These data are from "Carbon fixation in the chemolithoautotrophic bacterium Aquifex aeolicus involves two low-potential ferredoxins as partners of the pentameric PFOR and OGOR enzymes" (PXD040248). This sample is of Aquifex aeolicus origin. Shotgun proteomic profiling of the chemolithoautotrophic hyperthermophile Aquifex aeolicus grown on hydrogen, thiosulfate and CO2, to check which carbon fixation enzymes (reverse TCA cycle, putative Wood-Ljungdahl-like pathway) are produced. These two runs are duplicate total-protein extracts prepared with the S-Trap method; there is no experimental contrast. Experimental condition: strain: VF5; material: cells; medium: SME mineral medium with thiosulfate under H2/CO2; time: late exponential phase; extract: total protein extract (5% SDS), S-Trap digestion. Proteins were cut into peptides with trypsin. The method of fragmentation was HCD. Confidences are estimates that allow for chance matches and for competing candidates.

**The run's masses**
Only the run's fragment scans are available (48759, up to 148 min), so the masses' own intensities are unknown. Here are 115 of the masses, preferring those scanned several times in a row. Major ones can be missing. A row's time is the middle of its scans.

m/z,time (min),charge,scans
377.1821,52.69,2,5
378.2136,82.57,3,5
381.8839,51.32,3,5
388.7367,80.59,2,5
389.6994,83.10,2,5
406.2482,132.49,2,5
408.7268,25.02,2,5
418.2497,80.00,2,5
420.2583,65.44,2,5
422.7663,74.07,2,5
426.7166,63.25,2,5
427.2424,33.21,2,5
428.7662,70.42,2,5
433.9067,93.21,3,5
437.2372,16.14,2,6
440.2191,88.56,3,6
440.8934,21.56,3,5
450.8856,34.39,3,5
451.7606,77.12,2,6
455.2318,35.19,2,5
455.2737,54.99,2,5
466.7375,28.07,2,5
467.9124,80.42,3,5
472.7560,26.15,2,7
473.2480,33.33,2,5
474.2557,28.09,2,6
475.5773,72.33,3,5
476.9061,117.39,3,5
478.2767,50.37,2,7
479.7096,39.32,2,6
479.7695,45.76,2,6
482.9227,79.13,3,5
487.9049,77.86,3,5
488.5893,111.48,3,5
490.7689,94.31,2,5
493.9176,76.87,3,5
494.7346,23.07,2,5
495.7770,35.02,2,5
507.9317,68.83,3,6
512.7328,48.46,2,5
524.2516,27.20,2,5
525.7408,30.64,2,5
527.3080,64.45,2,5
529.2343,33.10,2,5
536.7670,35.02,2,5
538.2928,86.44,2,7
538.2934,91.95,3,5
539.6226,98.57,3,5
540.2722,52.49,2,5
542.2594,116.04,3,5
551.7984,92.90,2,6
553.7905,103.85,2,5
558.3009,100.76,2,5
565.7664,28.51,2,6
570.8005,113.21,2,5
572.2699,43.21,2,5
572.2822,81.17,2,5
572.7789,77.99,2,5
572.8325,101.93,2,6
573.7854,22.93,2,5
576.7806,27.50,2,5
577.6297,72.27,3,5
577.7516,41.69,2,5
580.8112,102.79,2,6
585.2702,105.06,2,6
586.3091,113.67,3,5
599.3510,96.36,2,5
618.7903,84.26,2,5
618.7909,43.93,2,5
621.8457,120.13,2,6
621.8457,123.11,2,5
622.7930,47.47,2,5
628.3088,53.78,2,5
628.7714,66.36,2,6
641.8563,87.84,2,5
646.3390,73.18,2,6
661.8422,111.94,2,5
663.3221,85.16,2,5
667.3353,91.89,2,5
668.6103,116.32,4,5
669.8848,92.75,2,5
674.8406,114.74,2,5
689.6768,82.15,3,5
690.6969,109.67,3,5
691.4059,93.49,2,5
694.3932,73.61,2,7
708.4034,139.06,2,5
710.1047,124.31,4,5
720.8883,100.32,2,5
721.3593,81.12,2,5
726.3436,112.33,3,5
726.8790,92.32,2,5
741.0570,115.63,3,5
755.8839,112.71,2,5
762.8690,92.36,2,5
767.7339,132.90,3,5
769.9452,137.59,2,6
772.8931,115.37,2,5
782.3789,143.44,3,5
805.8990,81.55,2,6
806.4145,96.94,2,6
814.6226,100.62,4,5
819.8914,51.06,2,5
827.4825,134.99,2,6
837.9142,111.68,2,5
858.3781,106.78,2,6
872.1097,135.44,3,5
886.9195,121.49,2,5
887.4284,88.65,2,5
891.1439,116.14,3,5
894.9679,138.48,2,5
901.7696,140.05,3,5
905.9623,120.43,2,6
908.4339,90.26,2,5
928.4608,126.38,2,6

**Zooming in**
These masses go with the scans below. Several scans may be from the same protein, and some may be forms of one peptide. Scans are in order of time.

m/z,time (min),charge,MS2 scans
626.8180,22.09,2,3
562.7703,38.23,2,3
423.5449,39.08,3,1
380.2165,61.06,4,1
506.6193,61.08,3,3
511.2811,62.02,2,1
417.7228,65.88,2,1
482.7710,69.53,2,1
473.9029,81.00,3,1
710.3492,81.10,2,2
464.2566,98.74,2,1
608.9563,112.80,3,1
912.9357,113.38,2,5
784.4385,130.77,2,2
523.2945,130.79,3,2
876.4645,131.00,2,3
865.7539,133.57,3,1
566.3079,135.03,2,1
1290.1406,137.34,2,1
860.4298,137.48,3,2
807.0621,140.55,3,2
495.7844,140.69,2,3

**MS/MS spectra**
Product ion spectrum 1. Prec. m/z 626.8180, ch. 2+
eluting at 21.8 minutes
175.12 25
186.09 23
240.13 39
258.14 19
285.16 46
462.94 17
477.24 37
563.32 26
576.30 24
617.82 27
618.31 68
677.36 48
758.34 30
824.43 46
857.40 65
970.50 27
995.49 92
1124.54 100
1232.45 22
Peak identities: 175.12: y1, 477.24: y5, 576.30: y6, 677.36: y7, 824.43: y8, 995.49: y10, 1124.54: y11, 258.14: b2, 240.13: b2-H2O, 617.82: parent-H2O 2+, 618.31: parent-NH3 2+
Proposed peptides:
* KEGNFTVTSGGR (0.99)
From: Phosphoribosylamine--glycine ligase (purD, O66949)

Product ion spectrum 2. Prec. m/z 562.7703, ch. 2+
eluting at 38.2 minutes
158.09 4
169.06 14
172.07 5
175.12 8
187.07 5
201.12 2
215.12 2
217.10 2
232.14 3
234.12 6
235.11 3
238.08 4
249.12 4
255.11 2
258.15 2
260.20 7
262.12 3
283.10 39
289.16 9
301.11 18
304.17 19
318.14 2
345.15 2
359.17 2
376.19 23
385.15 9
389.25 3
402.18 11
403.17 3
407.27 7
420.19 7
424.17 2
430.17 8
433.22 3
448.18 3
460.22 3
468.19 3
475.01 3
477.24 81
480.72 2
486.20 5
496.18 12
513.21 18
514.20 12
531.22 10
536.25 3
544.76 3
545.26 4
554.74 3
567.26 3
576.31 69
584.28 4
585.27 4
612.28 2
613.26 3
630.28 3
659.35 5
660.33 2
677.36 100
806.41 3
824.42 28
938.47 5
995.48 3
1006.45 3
Relative to scan 1, the neutral mass is about 128.10 Da lighter. Shared peaks include scan 1's y1, y5, y6, y7, y8 and y10.
Peak identities: 175.12: y1, 232.14: y2, 289.16: y3, 376.19: y4, 477.24: y5, 576.31: y6, 677.36: y7, 824.42: y8, 938.47: y9, 995.48: y10, 187.07: b2, 301.11: b3, 448.18: b4, 158.09: y1-NH3, 215.12: y2-NH3, 359.17: y4-NH3, 460.22: y5-NH3, 659.35: y7-H2O, 660.33: y7-NH3, 806.41: y8-H2O, 169.06: b2-H2O, 283.10: b3-H2O, 430.17: b4-H2O, 531.22: b5-H2O, 420.19: a4, 172.07: internal GN, 201.12: internal TV, 234.12: internal NF-CO, 249.12: internal FT, 262.12: internal NF
Proposed peptides:
* EGNFTVTSGGR (0.99)
From: Phosphoribosylamine--glycine ligase (purD, O66949)

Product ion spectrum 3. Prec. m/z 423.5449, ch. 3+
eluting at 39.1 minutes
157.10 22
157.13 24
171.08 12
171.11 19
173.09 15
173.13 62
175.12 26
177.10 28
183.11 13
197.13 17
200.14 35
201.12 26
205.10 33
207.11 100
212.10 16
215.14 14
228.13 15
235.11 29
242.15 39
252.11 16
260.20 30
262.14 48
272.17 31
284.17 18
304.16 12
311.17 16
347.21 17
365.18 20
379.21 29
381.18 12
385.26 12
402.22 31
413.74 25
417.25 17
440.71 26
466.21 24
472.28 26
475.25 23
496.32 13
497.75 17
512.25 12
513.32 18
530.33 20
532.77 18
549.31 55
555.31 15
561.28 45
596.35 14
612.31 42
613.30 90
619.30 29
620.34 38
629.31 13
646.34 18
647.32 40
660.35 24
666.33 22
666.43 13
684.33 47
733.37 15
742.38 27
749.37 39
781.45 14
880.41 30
Peak identities: 262.14: y2, 475.25: y4, 612.31: y5, 749.37: y6, 880.41: y7, 440.71: y7 2+, 532.77: y9 2+, 561.28: y10 2+, 205.10: b2, 177.10: a2
Proposed peptides:
* FGAIMHHNVDK (0.99)
From: Probable S-adenosylmethionine synthase (mat, O67275)
Apparently also in the isolation window: YATFM[Oxidation]AK, 2+, precursor 424.20. Ions: 235.11: b2, 365.18: y3, 512.25: y4, 613.30: y5, 684.33: y6

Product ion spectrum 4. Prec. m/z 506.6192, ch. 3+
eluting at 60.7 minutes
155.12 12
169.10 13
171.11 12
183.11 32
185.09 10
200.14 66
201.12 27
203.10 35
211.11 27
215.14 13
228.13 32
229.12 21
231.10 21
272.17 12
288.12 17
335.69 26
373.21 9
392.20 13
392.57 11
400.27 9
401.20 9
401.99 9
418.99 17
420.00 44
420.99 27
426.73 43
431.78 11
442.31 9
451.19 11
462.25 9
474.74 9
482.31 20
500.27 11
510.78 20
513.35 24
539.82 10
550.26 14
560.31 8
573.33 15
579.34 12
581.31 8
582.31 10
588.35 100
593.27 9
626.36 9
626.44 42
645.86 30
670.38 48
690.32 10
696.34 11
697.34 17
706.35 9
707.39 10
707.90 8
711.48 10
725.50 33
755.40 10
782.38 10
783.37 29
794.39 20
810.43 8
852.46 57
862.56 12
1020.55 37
Peak identities: 272.17: y2, 400.27: y3, 513.35: y4, 725.50: y6, 862.56: y7, 431.78: y7 2+, 482.31: y8 2+, 539.82: y9 2+, 588.35: y10 2+, 392.57: y10 3+, 645.86: y11 2+, 228.13: b2, 579.34: y10-H2O 2+, 211.11: b2-NH3, 200.14: a2, 451.19: internal PDTH, 550.26: internal PDTHV
Proposed peptides:
* NLDPDTHVIIKPR (0.99)
From: Probable S-adenosylmethionine synthase (mat, O67275)
Apparently also in the isolation window: TEGIVPAPESAHAIK, 3+, precursor 507.27. Ions: 231.10: b2, 288.12: b3, 401.20: b4, 500.27: b5, 626.36: y6, 755.40: y7, 852.46: y8, 1020.55: y10

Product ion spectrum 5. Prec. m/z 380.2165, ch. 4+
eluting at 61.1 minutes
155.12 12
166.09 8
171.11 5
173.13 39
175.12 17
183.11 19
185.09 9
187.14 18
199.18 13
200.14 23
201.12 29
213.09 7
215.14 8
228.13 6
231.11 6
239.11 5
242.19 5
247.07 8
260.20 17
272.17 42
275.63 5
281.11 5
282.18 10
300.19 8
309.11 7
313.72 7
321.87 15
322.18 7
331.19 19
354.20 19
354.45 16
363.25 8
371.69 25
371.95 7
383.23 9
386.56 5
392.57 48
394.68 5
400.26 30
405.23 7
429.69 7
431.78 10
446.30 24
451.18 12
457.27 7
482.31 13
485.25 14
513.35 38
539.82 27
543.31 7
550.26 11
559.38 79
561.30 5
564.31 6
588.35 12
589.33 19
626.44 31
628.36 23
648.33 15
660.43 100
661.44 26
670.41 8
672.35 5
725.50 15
Same neutral mass as scan 4, at another charge and at about the same time. Shared peaks include scan 4's y2, y4, y6, y7 2+, y8 2+, y9 2+, y10 2+ and y10 3+.
Peak identities: 175.12: y1, 272.17: y2, 513.35: y4, 626.44: y5, 313.72: y5 2+, 725.50: y6, 363.25: y6 2+, 431.78: y7 2+, 482.31: y8 2+, 321.87: y8 3+, 539.82: y9 2+, 588.35: y10 2+, 392.57: y10 3+, 228.13: b2, 200.14: a2, 550.26: internal PDTHV
Proposed peptides:
* NLDPDTHVIIKPR (0.99)
From: Probable S-adenosylmethionine synthase (mat, O67275)

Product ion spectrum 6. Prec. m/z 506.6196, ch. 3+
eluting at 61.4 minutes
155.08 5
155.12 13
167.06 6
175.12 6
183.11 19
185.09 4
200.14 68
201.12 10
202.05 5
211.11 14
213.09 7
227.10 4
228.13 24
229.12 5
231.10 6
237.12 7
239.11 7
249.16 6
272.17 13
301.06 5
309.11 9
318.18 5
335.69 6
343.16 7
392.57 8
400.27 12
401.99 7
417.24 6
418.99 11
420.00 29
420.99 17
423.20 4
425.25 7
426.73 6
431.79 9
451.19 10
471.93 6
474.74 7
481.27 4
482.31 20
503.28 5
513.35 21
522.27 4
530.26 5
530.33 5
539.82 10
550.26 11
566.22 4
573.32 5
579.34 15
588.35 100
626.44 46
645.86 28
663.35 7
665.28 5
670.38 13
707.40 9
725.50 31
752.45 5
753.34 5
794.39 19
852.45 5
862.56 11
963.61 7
The same neutral mass as scan 5, at another charge and at about the same time. Shared peaks include scan 5's y4, y5, y6, y7 2+, y8 2+, y9 2+, y10 2+ and y10 3+.
Peak identities: 175.12: y1, 272.17: y2, 400.27: y3, 513.35: y4, 626.44: y5, 725.50: y6, 862.56: y7, 431.79: y7 2+, 963.61: y8, 482.31: y8 2+, 539.82: y9 2+, 588.35: y10 2+, 392.57: y10 3+, 645.86: y11 2+, 228.13: b2, 343.16: b3, 579.34: y10-H2O 2+, 211.11: b2-NH3, 200.14: a2, 185.09: internal DP-CO, 201.12: internal LD-CO, 213.09: internal DP, 229.12: internal LD, 239.11: internal TH, 451.19: internal PDTH, 550.26: internal PDTHV, 663.35: internal PDTHVI
Proposed peptides:
* NLDPDTHVIIKPR (0.99)
From: Probable S-adenosylmethionine synthase (mat, O67275)

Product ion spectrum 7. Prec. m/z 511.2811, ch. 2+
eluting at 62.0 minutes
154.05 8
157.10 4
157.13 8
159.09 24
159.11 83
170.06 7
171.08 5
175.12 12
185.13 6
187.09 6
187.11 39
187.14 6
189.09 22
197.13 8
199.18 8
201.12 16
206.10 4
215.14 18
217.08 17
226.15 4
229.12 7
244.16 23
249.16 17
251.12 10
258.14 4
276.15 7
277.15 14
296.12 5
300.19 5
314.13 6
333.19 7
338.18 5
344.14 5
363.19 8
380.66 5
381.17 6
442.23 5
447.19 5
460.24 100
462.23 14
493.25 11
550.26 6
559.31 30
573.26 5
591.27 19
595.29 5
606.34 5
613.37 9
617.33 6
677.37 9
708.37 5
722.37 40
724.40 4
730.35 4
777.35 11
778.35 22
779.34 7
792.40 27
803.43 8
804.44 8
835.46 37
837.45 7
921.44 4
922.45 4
Peak identities: 276.15: y2, 363.19: y3, 460.24: y4, 559.31: y5, 722.37: y6, 835.46: y7, 187.11: b2, 300.19: b3, 258.14: y2-H2O, 442.23: y4-H2O, 159.11: a2, 189.09: internal SE-CO, 197.13: internal VP, 217.08: internal SE, 249.16: internal IY-CO, 277.15: internal IY, 296.12: internal PSE-H2O, 314.13: internal PSE
Proposed peptides:
* SVIYVPSEK (0.99)
From: Uncharacterized protein aq_755 (aq_755, O66957)
Apparently also in the isolation window: ELWEETGR, 2+, precursor 510.24. Ions: 175.12: y1, 333.19: y3, 462.23: y4, 591.27: y5, 777.35: y6

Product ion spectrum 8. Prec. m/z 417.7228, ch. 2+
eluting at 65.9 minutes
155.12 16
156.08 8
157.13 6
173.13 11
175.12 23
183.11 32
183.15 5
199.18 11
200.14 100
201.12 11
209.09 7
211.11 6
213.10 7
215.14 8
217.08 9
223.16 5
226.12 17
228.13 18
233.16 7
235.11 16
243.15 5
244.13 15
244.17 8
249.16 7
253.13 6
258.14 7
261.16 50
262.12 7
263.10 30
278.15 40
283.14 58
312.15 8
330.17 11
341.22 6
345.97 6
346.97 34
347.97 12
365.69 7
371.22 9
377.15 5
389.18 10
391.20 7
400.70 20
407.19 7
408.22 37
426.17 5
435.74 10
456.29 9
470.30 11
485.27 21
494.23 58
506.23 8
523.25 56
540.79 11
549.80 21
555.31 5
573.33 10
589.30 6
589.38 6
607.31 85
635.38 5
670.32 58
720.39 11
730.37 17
Peak identities: 278.15: y2, 407.19: y3, 494.23: y4, 607.31: y5, 720.39: y6, 228.13: b2, 341.22: b3, 389.18: y3-H2O, 589.30: y5-H2O, 211.11: b2-NH3, 670.32: b6-H2O, 200.14: a2, 312.15: internal LSE-H2O, 330.17: internal LSE
Proposed peptides:
* NLLSEMK (0.99)
From: Uncharacterized protein aq_755 (aq_755, O66957)

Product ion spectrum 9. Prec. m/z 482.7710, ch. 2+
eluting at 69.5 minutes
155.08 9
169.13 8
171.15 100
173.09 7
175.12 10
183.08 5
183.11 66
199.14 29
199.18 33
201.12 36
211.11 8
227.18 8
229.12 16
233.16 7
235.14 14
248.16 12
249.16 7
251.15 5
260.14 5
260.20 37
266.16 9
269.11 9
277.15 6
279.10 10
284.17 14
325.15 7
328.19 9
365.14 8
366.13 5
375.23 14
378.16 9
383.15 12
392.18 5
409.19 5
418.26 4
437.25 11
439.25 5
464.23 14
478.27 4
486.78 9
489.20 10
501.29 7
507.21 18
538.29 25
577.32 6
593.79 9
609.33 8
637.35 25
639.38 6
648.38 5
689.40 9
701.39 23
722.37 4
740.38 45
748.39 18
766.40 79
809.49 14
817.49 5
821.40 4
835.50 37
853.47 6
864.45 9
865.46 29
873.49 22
Peak identities: 260.20: y2, 375.23: y3, 538.29: y4, 637.35: y5, 766.40: y6, 865.46: y7, 199.14: b2, 328.19: b3, 748.39: y6-H2O, 171.15: a2, 378.16: internal VYD, 392.18: internal EVY, 507.21: internal EVYD
Proposed peptides:
* VVEVYDLK (0.99)
From: Uncharacterized protein aq_755 (aq_755, O66957)

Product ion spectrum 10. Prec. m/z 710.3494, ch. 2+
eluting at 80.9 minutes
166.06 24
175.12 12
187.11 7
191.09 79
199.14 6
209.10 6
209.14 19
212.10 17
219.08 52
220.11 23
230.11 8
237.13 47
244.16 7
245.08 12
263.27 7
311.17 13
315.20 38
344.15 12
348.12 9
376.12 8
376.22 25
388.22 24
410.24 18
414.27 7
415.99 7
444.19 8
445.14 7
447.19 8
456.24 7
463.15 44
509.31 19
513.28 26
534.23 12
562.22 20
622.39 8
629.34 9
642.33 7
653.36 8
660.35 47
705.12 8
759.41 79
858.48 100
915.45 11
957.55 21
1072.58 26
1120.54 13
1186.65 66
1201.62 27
Peak identities: 376.22: y4, 513.28: y5, 660.35: y6, 759.41: y7, 858.48: y8, 957.55: y9, 1072.58: y10, 1201.62: y11, 219.08: b2, 348.12: b3, 463.15: b4, 562.22: b5, 445.14: b4-H2O, 191.09: a2, 199.14: internal VV, 209.10: internal HA, 212.10: internal AGT-H2O, 230.11: internal AGT, 245.08: internal ED, 344.15: internal EDV, 376.12: internal MED
Proposed peptides:
* SMEDVVVFHAGTK (0.99)
From: Phosphoribosylamine--glycine ligase (purD, O66949)

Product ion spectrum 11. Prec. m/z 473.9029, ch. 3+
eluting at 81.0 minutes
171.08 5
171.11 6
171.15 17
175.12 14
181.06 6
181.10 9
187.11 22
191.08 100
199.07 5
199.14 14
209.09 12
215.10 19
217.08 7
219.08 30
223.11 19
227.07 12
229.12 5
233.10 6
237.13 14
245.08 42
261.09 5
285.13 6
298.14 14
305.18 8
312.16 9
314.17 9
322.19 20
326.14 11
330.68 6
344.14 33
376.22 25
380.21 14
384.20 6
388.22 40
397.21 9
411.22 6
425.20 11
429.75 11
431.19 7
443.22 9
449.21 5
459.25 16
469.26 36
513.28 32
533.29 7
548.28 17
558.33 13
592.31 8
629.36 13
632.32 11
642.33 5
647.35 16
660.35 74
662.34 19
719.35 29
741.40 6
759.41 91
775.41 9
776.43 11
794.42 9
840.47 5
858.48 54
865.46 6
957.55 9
The same neutral mass as scan 10, at another charge and at about the same time. Shared peaks include that scan's b2, y4, y5, y6, y7, y8 and y9.
Peak identities: 305.18: y3, 376.22: y4, 513.28: y5, 660.35: y6, 330.68: y6 2+, 759.41: y7, 380.21: y7 2+, 858.48: y8, 429.75: y8 2+, 957.55: y9, 219.08: b2, 642.33: y6-H2O, 741.40: y7-H2O, 840.47: y8-H2O, 592.31: y11-H2O 2+, 191.08: a2, 171.15: internal VV-CO, 187.11: internal DV-CO, 199.14: internal VV, 215.10: internal DV, 217.08: internal ED-CO, 227.07: internal ED-H2O, 233.10: internal ME-CO, 245.08: internal ED, 261.09: internal ME, 285.13: internal FH, 314.17: internal DVV, 326.14: internal EDV-H2O, 344.14: internal EDV, 384.20: internal VFH, 443.22: internal EDVV
Proposed peptides:
* SMEDVVVFHAGTK (0.99)
From: Phosphoribosylamine--glycine ligase (purD, O66949)

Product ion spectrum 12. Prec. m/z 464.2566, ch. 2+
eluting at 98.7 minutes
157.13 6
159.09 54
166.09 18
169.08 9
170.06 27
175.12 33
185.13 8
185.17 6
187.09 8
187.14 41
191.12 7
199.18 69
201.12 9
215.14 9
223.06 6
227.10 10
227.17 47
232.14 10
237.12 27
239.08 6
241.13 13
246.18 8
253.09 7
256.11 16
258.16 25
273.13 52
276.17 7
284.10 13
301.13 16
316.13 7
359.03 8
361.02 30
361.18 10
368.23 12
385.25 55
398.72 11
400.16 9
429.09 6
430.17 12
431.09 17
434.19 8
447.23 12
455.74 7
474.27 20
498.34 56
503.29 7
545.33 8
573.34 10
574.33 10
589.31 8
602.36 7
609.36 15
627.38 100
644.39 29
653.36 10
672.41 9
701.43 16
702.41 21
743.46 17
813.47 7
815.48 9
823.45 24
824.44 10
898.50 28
Peak identities: 175.12: y1, 385.25: y3, 498.34: y4, 627.38: y5, 813.47: y6, 301.13: b2, 430.17: b3, 368.23: y3-NH3, 609.36: y5-H2O, 398.72: y6-NH3 2+, 284.10: b2-NH3, 273.13: a2, 455.74: parent-NH3 2+, 159.09: W immonium
Proposed peptides:
* NWEIPLR (0.99)
From: Uncharacterized protein aq_755 (aq_755, O66957)

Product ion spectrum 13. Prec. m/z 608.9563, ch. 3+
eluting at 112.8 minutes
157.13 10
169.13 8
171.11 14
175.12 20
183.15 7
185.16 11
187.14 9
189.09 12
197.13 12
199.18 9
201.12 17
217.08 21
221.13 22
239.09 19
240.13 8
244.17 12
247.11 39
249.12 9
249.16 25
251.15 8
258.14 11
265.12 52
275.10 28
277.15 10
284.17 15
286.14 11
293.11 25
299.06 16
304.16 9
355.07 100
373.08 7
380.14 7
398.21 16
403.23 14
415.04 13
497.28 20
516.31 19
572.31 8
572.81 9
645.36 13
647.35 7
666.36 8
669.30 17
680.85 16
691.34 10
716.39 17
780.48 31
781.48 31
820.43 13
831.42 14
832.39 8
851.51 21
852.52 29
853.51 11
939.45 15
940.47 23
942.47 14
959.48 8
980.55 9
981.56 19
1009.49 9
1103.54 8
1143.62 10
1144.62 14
Peak identities: 175.12: y1, 304.16: y2, 403.23: y3, 516.31: y4, 645.36: y5, 716.39: y6, 831.42: y7, 959.48: y8, 249.12: b2, 221.13: a2
Proposed peptides:
* TFEPVYEQDAEIVER (0.90)
From: Probable S-adenosylmethionine synthase (mat, O67275)

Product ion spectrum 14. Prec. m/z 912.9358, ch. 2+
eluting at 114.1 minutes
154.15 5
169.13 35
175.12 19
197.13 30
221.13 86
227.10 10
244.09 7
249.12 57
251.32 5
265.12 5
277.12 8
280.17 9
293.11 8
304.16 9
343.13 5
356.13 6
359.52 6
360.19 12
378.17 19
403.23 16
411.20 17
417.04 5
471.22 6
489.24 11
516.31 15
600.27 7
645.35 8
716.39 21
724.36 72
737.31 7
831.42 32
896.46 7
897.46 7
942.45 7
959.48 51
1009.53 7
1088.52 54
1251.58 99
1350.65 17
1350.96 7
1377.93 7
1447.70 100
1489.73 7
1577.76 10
The same neutral mass as scan 13, in a different charge state. Shared peaks include scan 13's y1, y2, y3, y4, y5, y6, y7 and y8.
Peak identities: 175.12: y1, 304.16: y2, 403.23: y3, 516.31: y4, 645.35: y5, 716.39: y6, 831.42: y7, 959.48: y8, 1088.52: y9, 1251.58: y10, 1350.65: y11, 1447.70: y12, 724.36: y12 2+, 249.12: b2, 378.17: b3, 942.45: y8-NH3, 221.13: a2, 169.13: internal PV-CO, 197.13: internal PV, 227.10: internal EP, 244.09: internal QD, 265.12: internal YE-CO, 277.12: internal FE, 293.11: internal YE, 360.19: internal PVY, 489.24: internal EPVY
Proposed peptides:
* TFEPVYEQDAEIVER (0.99)
From: Probable S-adenosylmethionine synthase (mat, O67275)

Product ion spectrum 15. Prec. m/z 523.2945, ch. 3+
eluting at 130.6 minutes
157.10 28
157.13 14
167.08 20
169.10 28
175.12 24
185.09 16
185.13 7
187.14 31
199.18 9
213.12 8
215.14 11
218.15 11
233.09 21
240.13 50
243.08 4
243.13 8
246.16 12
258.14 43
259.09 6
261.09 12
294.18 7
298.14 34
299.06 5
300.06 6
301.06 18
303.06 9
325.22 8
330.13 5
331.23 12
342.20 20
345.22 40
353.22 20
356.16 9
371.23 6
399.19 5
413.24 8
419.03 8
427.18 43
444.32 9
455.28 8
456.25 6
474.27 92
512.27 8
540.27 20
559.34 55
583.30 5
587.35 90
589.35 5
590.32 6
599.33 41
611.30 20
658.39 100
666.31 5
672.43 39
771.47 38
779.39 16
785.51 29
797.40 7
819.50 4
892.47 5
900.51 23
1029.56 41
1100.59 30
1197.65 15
Peak identities: 175.12: y1, 246.16: y2, 345.22: y3, 474.27: y4, 587.35: y5, 294.18: y5 2+, 658.39: y6, 771.47: y7, 900.51: y8, 1029.56: y9, 1100.59: y10, 1197.65: y11, 599.33: y11 2+, 157.10: b2, 258.14: b3, 371.23: b4, 797.40: b8, 456.25: y4-H2O, 590.32: y11-H2O 2+, 240.13: b3-H2O, 353.22: b4-H2O, 779.39: b8-H2O, 892.47: b9-H2O, 157.13: internal LA-CO, 169.10: internal PA, 185.13: internal LA, 187.14: internal TI-CO, 215.14: internal TI, 243.13: internal EL, 259.09: internal EE, 298.14: internal PAE, 330.13: internal AEE, 342.20: internal IEV, 413.24: internal AIEV, 427.18: internal PAEE, 540.27: internal PAEEL, 611.30: internal PAEELA
Proposed peptides:
* GVTIPAEELAIEVAR (0.99)
From: Probable S-adenosylmethionine synthase (mat, O67275)
Apparently also in the isolation window: EMLIDILAK, 2+, precursor 523.30. Ions: 218.15: y2, 261.09: b2, 331.23: y3, 444.32: y4, 559.34: y5, 672.43: y6, 785.51: y7

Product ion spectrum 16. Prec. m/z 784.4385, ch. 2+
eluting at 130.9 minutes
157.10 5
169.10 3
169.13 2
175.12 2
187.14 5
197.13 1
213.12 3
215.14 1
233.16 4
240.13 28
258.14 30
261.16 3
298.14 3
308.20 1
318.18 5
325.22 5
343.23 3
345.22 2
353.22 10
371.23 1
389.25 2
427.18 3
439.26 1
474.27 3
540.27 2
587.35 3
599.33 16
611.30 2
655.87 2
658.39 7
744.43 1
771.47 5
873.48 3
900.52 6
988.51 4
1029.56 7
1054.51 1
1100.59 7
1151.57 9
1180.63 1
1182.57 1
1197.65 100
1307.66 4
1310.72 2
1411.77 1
The same neutral mass as scan 15, at another charge and at about the same time. Shared peaks include scan 15's y5, y6, y7, y8, y9, y10, y11 and y11 2+.
Peak identities: 175.12: y1, 345.22: y3, 474.27: y4, 587.35: y5, 658.39: y6, 771.47: y7, 900.52: y8, 1029.56: y9, 1100.59: y10, 1197.65: y11, 599.33: y11 2+, 1310.72: y12, 655.87: y12 2+, 1411.77: y13, 157.10: b2, 258.14: b3, 371.23: b4, 1180.63: y11-NH3, 240.13: b3-H2O, 353.22: b4-H2O, 343.23: a4, 169.10: internal PA, 187.14: internal TI-CO, 197.13: internal TI-H2O, 215.14: internal TI, 298.14: internal PAE, 427.18: internal PAEE, 540.27: internal PAEEL, 611.30: internal PAEELA
Proposed peptides:
* GVTIPAEELAIEVAR (0.99)
From: Probable S-adenosylmethionine synthase (mat, O67275)
Apparently also in the isolation window: LFGVYDENTGLALR, 2+, precursor 784.41. Ions: 261.16: b2, 318.18: b3, 744.43: y7, 873.48: y8, 988.51: y9, 1151.57: y10, 1307.66: y12

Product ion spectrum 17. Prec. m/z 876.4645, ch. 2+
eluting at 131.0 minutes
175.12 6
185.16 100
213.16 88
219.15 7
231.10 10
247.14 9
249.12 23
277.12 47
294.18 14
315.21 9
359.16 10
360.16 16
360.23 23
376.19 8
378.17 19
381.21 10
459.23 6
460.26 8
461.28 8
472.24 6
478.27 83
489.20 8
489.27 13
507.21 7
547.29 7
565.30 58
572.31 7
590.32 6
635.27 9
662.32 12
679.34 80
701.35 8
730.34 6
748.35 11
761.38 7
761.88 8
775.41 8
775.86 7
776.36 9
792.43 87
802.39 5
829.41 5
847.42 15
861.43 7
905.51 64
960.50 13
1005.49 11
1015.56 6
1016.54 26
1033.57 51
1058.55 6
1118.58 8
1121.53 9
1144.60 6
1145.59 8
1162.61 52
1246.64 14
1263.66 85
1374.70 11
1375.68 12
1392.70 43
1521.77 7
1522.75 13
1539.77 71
Peak identities: 294.18: y2, 381.21: y3, 478.27: y4, 565.30: y5, 679.34: y6, 792.43: y7, 905.51: y8, 1033.57: y9, 1162.61: y10, 1263.66: y11, 1392.70: y12, 1539.77: y13, 213.16: b2, 360.23: b3, 489.27: b4, 590.32: b5, 847.42: b7, 960.50: b8, 460.26: y4-H2O, 547.29: y5-H2O, 662.32: y6-NH3, 1015.56: y9-H2O, 1016.54: y9-NH3, 1144.60: y10-H2O, 1145.59: y10-NH3, 1246.64: y11-NH3, 1374.70: y12-H2O, 1375.68: y12-NH3, 1521.77: y13-H2O, 1522.75: y13-NH3, 761.38: y13-H2O 2+, 572.31: b5-H2O, 701.35: b6-H2O, 829.41: b7-H2O, 185.16: a2, 461.28: a4, 219.15: internal VF-CO, 231.10: internal ET, 247.14: internal VF, 249.12: internal FE-CO, 277.12: internal FE, 359.16: internal TEQ, 360.16: internal FET-H2O, 376.19: internal VFE, 378.17: internal FET, 472.24: internal TEQL, 507.21: internal FETE, 761.88: y13-H2O 2+ isotope
Proposed peptides:
* IVFETEQLLNSPSFK (0.99)
From: Probable S-adenosylmethionine synthase (mat, O67275)

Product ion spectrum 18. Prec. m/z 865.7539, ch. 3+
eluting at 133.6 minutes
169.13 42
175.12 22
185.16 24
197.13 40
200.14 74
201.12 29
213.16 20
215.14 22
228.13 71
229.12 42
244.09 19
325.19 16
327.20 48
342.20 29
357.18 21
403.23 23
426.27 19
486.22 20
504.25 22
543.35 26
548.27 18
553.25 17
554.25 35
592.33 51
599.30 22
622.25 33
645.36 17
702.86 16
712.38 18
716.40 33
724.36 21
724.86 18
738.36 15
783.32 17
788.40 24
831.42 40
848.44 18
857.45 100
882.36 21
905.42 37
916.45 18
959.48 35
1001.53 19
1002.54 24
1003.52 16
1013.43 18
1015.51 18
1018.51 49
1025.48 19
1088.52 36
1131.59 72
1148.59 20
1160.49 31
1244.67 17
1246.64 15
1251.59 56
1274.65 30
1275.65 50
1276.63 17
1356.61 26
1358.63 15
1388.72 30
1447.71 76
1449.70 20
Relative to scan 14, this peptide measures about 770.38 Da heavier. The peaks in common include that scan's y5, y6, y7, y8, y9, y10, y12 and y12 2+.
Peak identities: 175.12: y1, 403.23: y3, 645.36: y5, 716.40: y6, 831.42: y7, 959.48: y8, 1088.52: y9, 1251.59: y10, 1447.71: y12, 724.36: y12 2+, 228.13: b2, 327.20: b3, 426.27: b4, 200.14: a2, 342.20: internal EIV, 622.25: internal PM[Oxidation]TFE
Proposed peptides:
* NIVVTPM[Oxidation]TFEPVYEQDAEIVER (0.90)
From: Probable S-adenosylmethionine synthase (mat, O67275)

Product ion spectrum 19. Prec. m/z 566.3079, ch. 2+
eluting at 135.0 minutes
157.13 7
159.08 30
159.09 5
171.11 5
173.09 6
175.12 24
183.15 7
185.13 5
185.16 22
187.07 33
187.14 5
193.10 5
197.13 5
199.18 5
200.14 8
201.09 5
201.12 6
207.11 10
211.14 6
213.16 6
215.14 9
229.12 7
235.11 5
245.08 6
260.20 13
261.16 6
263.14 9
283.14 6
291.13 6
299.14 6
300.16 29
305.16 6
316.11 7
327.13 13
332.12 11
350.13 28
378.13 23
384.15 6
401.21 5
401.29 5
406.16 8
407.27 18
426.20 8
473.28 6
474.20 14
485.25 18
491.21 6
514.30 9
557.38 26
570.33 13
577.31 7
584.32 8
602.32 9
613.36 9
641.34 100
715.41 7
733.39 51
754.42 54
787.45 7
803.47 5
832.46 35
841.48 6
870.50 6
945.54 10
Peak identities: 260.20: y2, 407.27: y3, 570.33: y4, 733.39: y5, 832.46: y6, 945.54: y7, 473.28: y7 2+, 187.07: b2, 300.16: b3, 159.08: a2, 426.20: internal VYY, 474.20: internal YYF
Proposed peptides:
* DALVYYFLK (0.99)
From: Uncharacterized protein aq_755 (aq_755, O66957)

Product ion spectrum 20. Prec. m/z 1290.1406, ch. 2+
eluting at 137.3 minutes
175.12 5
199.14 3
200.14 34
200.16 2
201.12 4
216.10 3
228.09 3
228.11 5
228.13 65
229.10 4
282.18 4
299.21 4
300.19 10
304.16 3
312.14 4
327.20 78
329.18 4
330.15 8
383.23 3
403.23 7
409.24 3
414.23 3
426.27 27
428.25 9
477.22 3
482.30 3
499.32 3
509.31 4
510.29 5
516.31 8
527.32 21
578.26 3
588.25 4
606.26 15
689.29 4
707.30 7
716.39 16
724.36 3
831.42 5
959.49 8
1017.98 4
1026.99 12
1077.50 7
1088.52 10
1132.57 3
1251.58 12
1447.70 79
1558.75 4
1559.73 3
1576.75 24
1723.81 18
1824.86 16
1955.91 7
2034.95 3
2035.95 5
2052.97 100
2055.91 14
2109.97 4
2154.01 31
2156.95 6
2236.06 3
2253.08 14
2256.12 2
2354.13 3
Compared with scan 18, the neutral mass is about 15.97 Da lighter. Shared peaks include that scan's y3, y6, y7, y8, y9, y10, y12 and y12 2+.
Peak identities: 175.12: y1, 304.16: y2, 403.23: y3, 516.31: y4, 716.39: y6, 831.42: y7, 959.49: y8, 1088.52: y9, 1251.58: y10, 1447.70: y12, 724.36: y12 2+, 1576.75: y13, 1723.81: y14, 1824.86: y15, 1955.91: y16, 2052.97: y17, 1026.99: y17 2+, 2154.01: y18, 1077.50: y18 2+, 2253.08: y19, 228.13: b2, 327.20: b3, 426.27: b4, 527.32: b5, 1132.57: b10, 1559.73: y13-NH3, 2034.95: y17-H2O, 1017.98: y17-H2O 2+, 2236.06: y19-NH3, 409.24: b4-NH3, 509.31: b5-H2O, 510.29: b5-NH3, 200.14: a2, 299.21: a3, 499.32: a5, 199.14: internal VV, 201.12: internal VT, 229.10: internal PM, 282.18: internal VVT-H2O, 300.19: internal VVT, 312.14: internal TPM-H2O, 330.15: internal TPM, 477.22: internal PMTF, 606.26: internal PMTFE, 2035.95: y17-H2O isotope
Proposed peptides:
* NIVVTPMTFEPVYEQDAEIVER (0.99)
From: Probable S-adenosylmethionine synthase (mat, O67275)

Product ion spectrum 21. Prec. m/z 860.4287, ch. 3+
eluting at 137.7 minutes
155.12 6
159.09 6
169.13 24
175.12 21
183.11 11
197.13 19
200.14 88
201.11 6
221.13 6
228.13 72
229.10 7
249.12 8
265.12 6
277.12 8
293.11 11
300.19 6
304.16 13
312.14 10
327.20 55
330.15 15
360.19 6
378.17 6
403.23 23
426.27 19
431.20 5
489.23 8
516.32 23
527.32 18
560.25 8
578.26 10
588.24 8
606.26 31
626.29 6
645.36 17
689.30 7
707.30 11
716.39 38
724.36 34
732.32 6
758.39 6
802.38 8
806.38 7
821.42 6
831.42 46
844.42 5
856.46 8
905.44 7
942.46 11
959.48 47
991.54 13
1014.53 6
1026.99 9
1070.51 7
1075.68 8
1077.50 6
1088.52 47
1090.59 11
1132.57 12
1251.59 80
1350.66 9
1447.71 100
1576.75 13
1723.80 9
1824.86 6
The same neutral mass as scan 20, in a different charge state and at about the same time. Shared peaks include that scan's y9, y10, y12, y12 2+, y13, y14, y15 and y17 2+.
Peak identities: 175.12: y1, 304.16: y2, 403.23: y3, 516.32: y4, 645.36: y5, 716.39: y6, 831.42: y7, 959.48: y8, 1088.52: y9, 1251.59: y10, 626.29: y10 2+, 1350.66: y11, 1447.71: y12, 724.36: y12 2+, 1576.75: y13, 1723.80: y14, 1824.86: y15, 1026.99: y17 2+, 228.13: b2, 327.20: b3, 426.27: b4, 527.32: b5, 856.46: b8, 1132.57: b10, 942.46: y8-NH3, 1070.51: y9-H2O, 200.14: a2, 169.13: internal PV-CO, 197.13: internal PV, 201.11: internal PM-CO, 221.13: internal TF-CO, 229.10: internal PM, 249.12: internal TF, 265.12: internal YE-CO, 277.12: internal FE, 293.11: internal YE, 300.19: internal VVT, 312.14: internal TPM-H2O, 330.15: internal TPM, 360.19: internal PVY, 378.17: internal TFE, 431.20: internal TPMT, 489.23: internal EPVY, 606.26: internal PMTFE, 732.32: internal PVYEQD
Proposed peptides:
* NIVVTPMTFEPVYEQDAEIVER (0.99)
From: Probable S-adenosylmethionine synthase (mat, O67275)

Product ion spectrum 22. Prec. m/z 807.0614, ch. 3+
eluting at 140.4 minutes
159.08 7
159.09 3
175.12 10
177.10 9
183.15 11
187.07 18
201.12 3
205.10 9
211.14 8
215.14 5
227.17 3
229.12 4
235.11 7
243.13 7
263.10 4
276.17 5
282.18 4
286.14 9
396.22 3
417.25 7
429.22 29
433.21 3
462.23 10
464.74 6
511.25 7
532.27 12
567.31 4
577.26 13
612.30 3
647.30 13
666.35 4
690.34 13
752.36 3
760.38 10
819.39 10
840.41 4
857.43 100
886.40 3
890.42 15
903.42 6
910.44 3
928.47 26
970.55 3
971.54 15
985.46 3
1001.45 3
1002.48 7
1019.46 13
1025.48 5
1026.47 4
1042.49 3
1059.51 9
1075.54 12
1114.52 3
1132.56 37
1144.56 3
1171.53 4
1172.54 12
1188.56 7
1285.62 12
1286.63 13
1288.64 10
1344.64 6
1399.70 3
Peak identities: 175.12: y1, 417.25: y3, 532.27: y4, 647.30: y5, 760.38: y6, 857.43: y7, 429.22: y7 2+, 928.47: y8, 464.74: y8 2+, 1075.54: y9, 1132.56: y10, 1288.64: y12, 187.07: b2, 286.14: b3, 567.31: b6, 1188.56: b12, 1344.64: b14, 840.41: y7-NH3, 1171.53: b12-NH3, 159.08: a2, 177.10: internal FG-CO, 183.15: internal PL-CO, 201.12: internal EV-CO, 205.10: internal FG, 211.14: internal PL, 215.14: internal LE-CO, 229.12: internal EV, 235.11: internal SF, 243.13: internal LE, 282.18: internal PLA, 396.22: internal PLAN, 511.25: internal PLAND, 612.30: internal PLANDT
Proposed peptides:
* GEVPLANDTSFGVGFAPLDDLER (0.99)
From: Probable S-adenosylmethionine synthase (mat, O67275)

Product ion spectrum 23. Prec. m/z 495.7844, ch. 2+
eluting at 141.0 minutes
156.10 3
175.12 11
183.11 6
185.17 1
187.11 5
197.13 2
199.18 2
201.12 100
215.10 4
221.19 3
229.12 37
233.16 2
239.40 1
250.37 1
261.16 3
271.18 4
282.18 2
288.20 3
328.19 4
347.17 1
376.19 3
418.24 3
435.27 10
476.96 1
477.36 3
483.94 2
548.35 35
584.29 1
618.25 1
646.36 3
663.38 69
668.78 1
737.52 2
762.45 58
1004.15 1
Peak identities: 175.12: y1, 288.20: y2, 435.27: y3, 548.35: y4, 663.38: y5, 762.45: y6, 229.12: b2, 328.19: b3, 271.18: y2-NH3, 418.24: y3-NH3, 646.36: y5-NH3, 201.12: a2, 187.11: internal VD-CO, 215.10: internal VD, 233.16: internal LF-CO, 261.16: internal LF, 376.19: internal DLF
Proposed peptides:
* DLVDLFLR (0.99)
From: Probable S-adenosylmethionine synthase (mat, O67275)

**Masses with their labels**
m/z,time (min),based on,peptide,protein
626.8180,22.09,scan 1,KEGNFTVTSGGR,purD
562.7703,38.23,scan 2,EGNFTVTSGGR,purD
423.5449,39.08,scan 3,FGAIMHHNVDK,mat
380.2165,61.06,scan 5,NLDPDTHVIIKPR,mat
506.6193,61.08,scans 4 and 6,NLDPDTHVIIKPR,mat
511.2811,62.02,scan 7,SVIYVPSEK,aq_755
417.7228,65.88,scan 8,NLLSEMK,aq_755
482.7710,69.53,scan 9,VVEVYDLK,aq_755
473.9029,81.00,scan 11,SMEDVVVFHAGTK,purD
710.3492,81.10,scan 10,SMEDVVVFHAGTK,purD
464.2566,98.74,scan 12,NWEIPLR,aq_755
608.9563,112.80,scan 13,TFEPVYEQDAEIVER,mat
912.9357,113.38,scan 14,TFEPVYEQDAEIVER,mat
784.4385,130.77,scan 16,GVTIPAEELAIEVAR,mat
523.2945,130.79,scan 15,GVTIPAEELAIEVAR,mat
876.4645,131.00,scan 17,IVFETEQLLNSPSFK,mat
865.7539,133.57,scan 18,NIVVTPM[Oxidation]TFEPVYEQDAEIVER,mat
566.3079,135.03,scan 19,DALVYYFLK,aq_755
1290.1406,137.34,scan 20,NIVVTPMTFEPVYEQDAEIVER,mat
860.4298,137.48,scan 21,NIVVTPMTFEPVYEQDAEIVER,mat
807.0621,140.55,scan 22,GEVPLANDTSFGVGFAPLDDLER,mat
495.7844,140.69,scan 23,DLVDLFLR,mat

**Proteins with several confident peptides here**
- Scans 1, 2, 10 and 11: 3 peptides of Phosphoribosylamine--glycine ligase (purD, O66949). These scans cover residues 354-378 of its 424 residues.
- Scans 3, 4, 5, 6, 13, 14, 15, 16, 17, 18, 20, 21, 22 and 23: 8 peptides of Probable S-adenosylmethionine synthase (mat, O67275). These scans cover residues 3-24, 53-63, 98-112, 121-133, 140-147 and 152-189 of its 400 residues.
- Scans 7, 8, 9, 12 and 19: 5 peptides of Uncharacterized protein aq_755 (aq_755, O66957). These scans cover residues 36-44, 104-111, 171-184 and 222-230 of its 242 residues.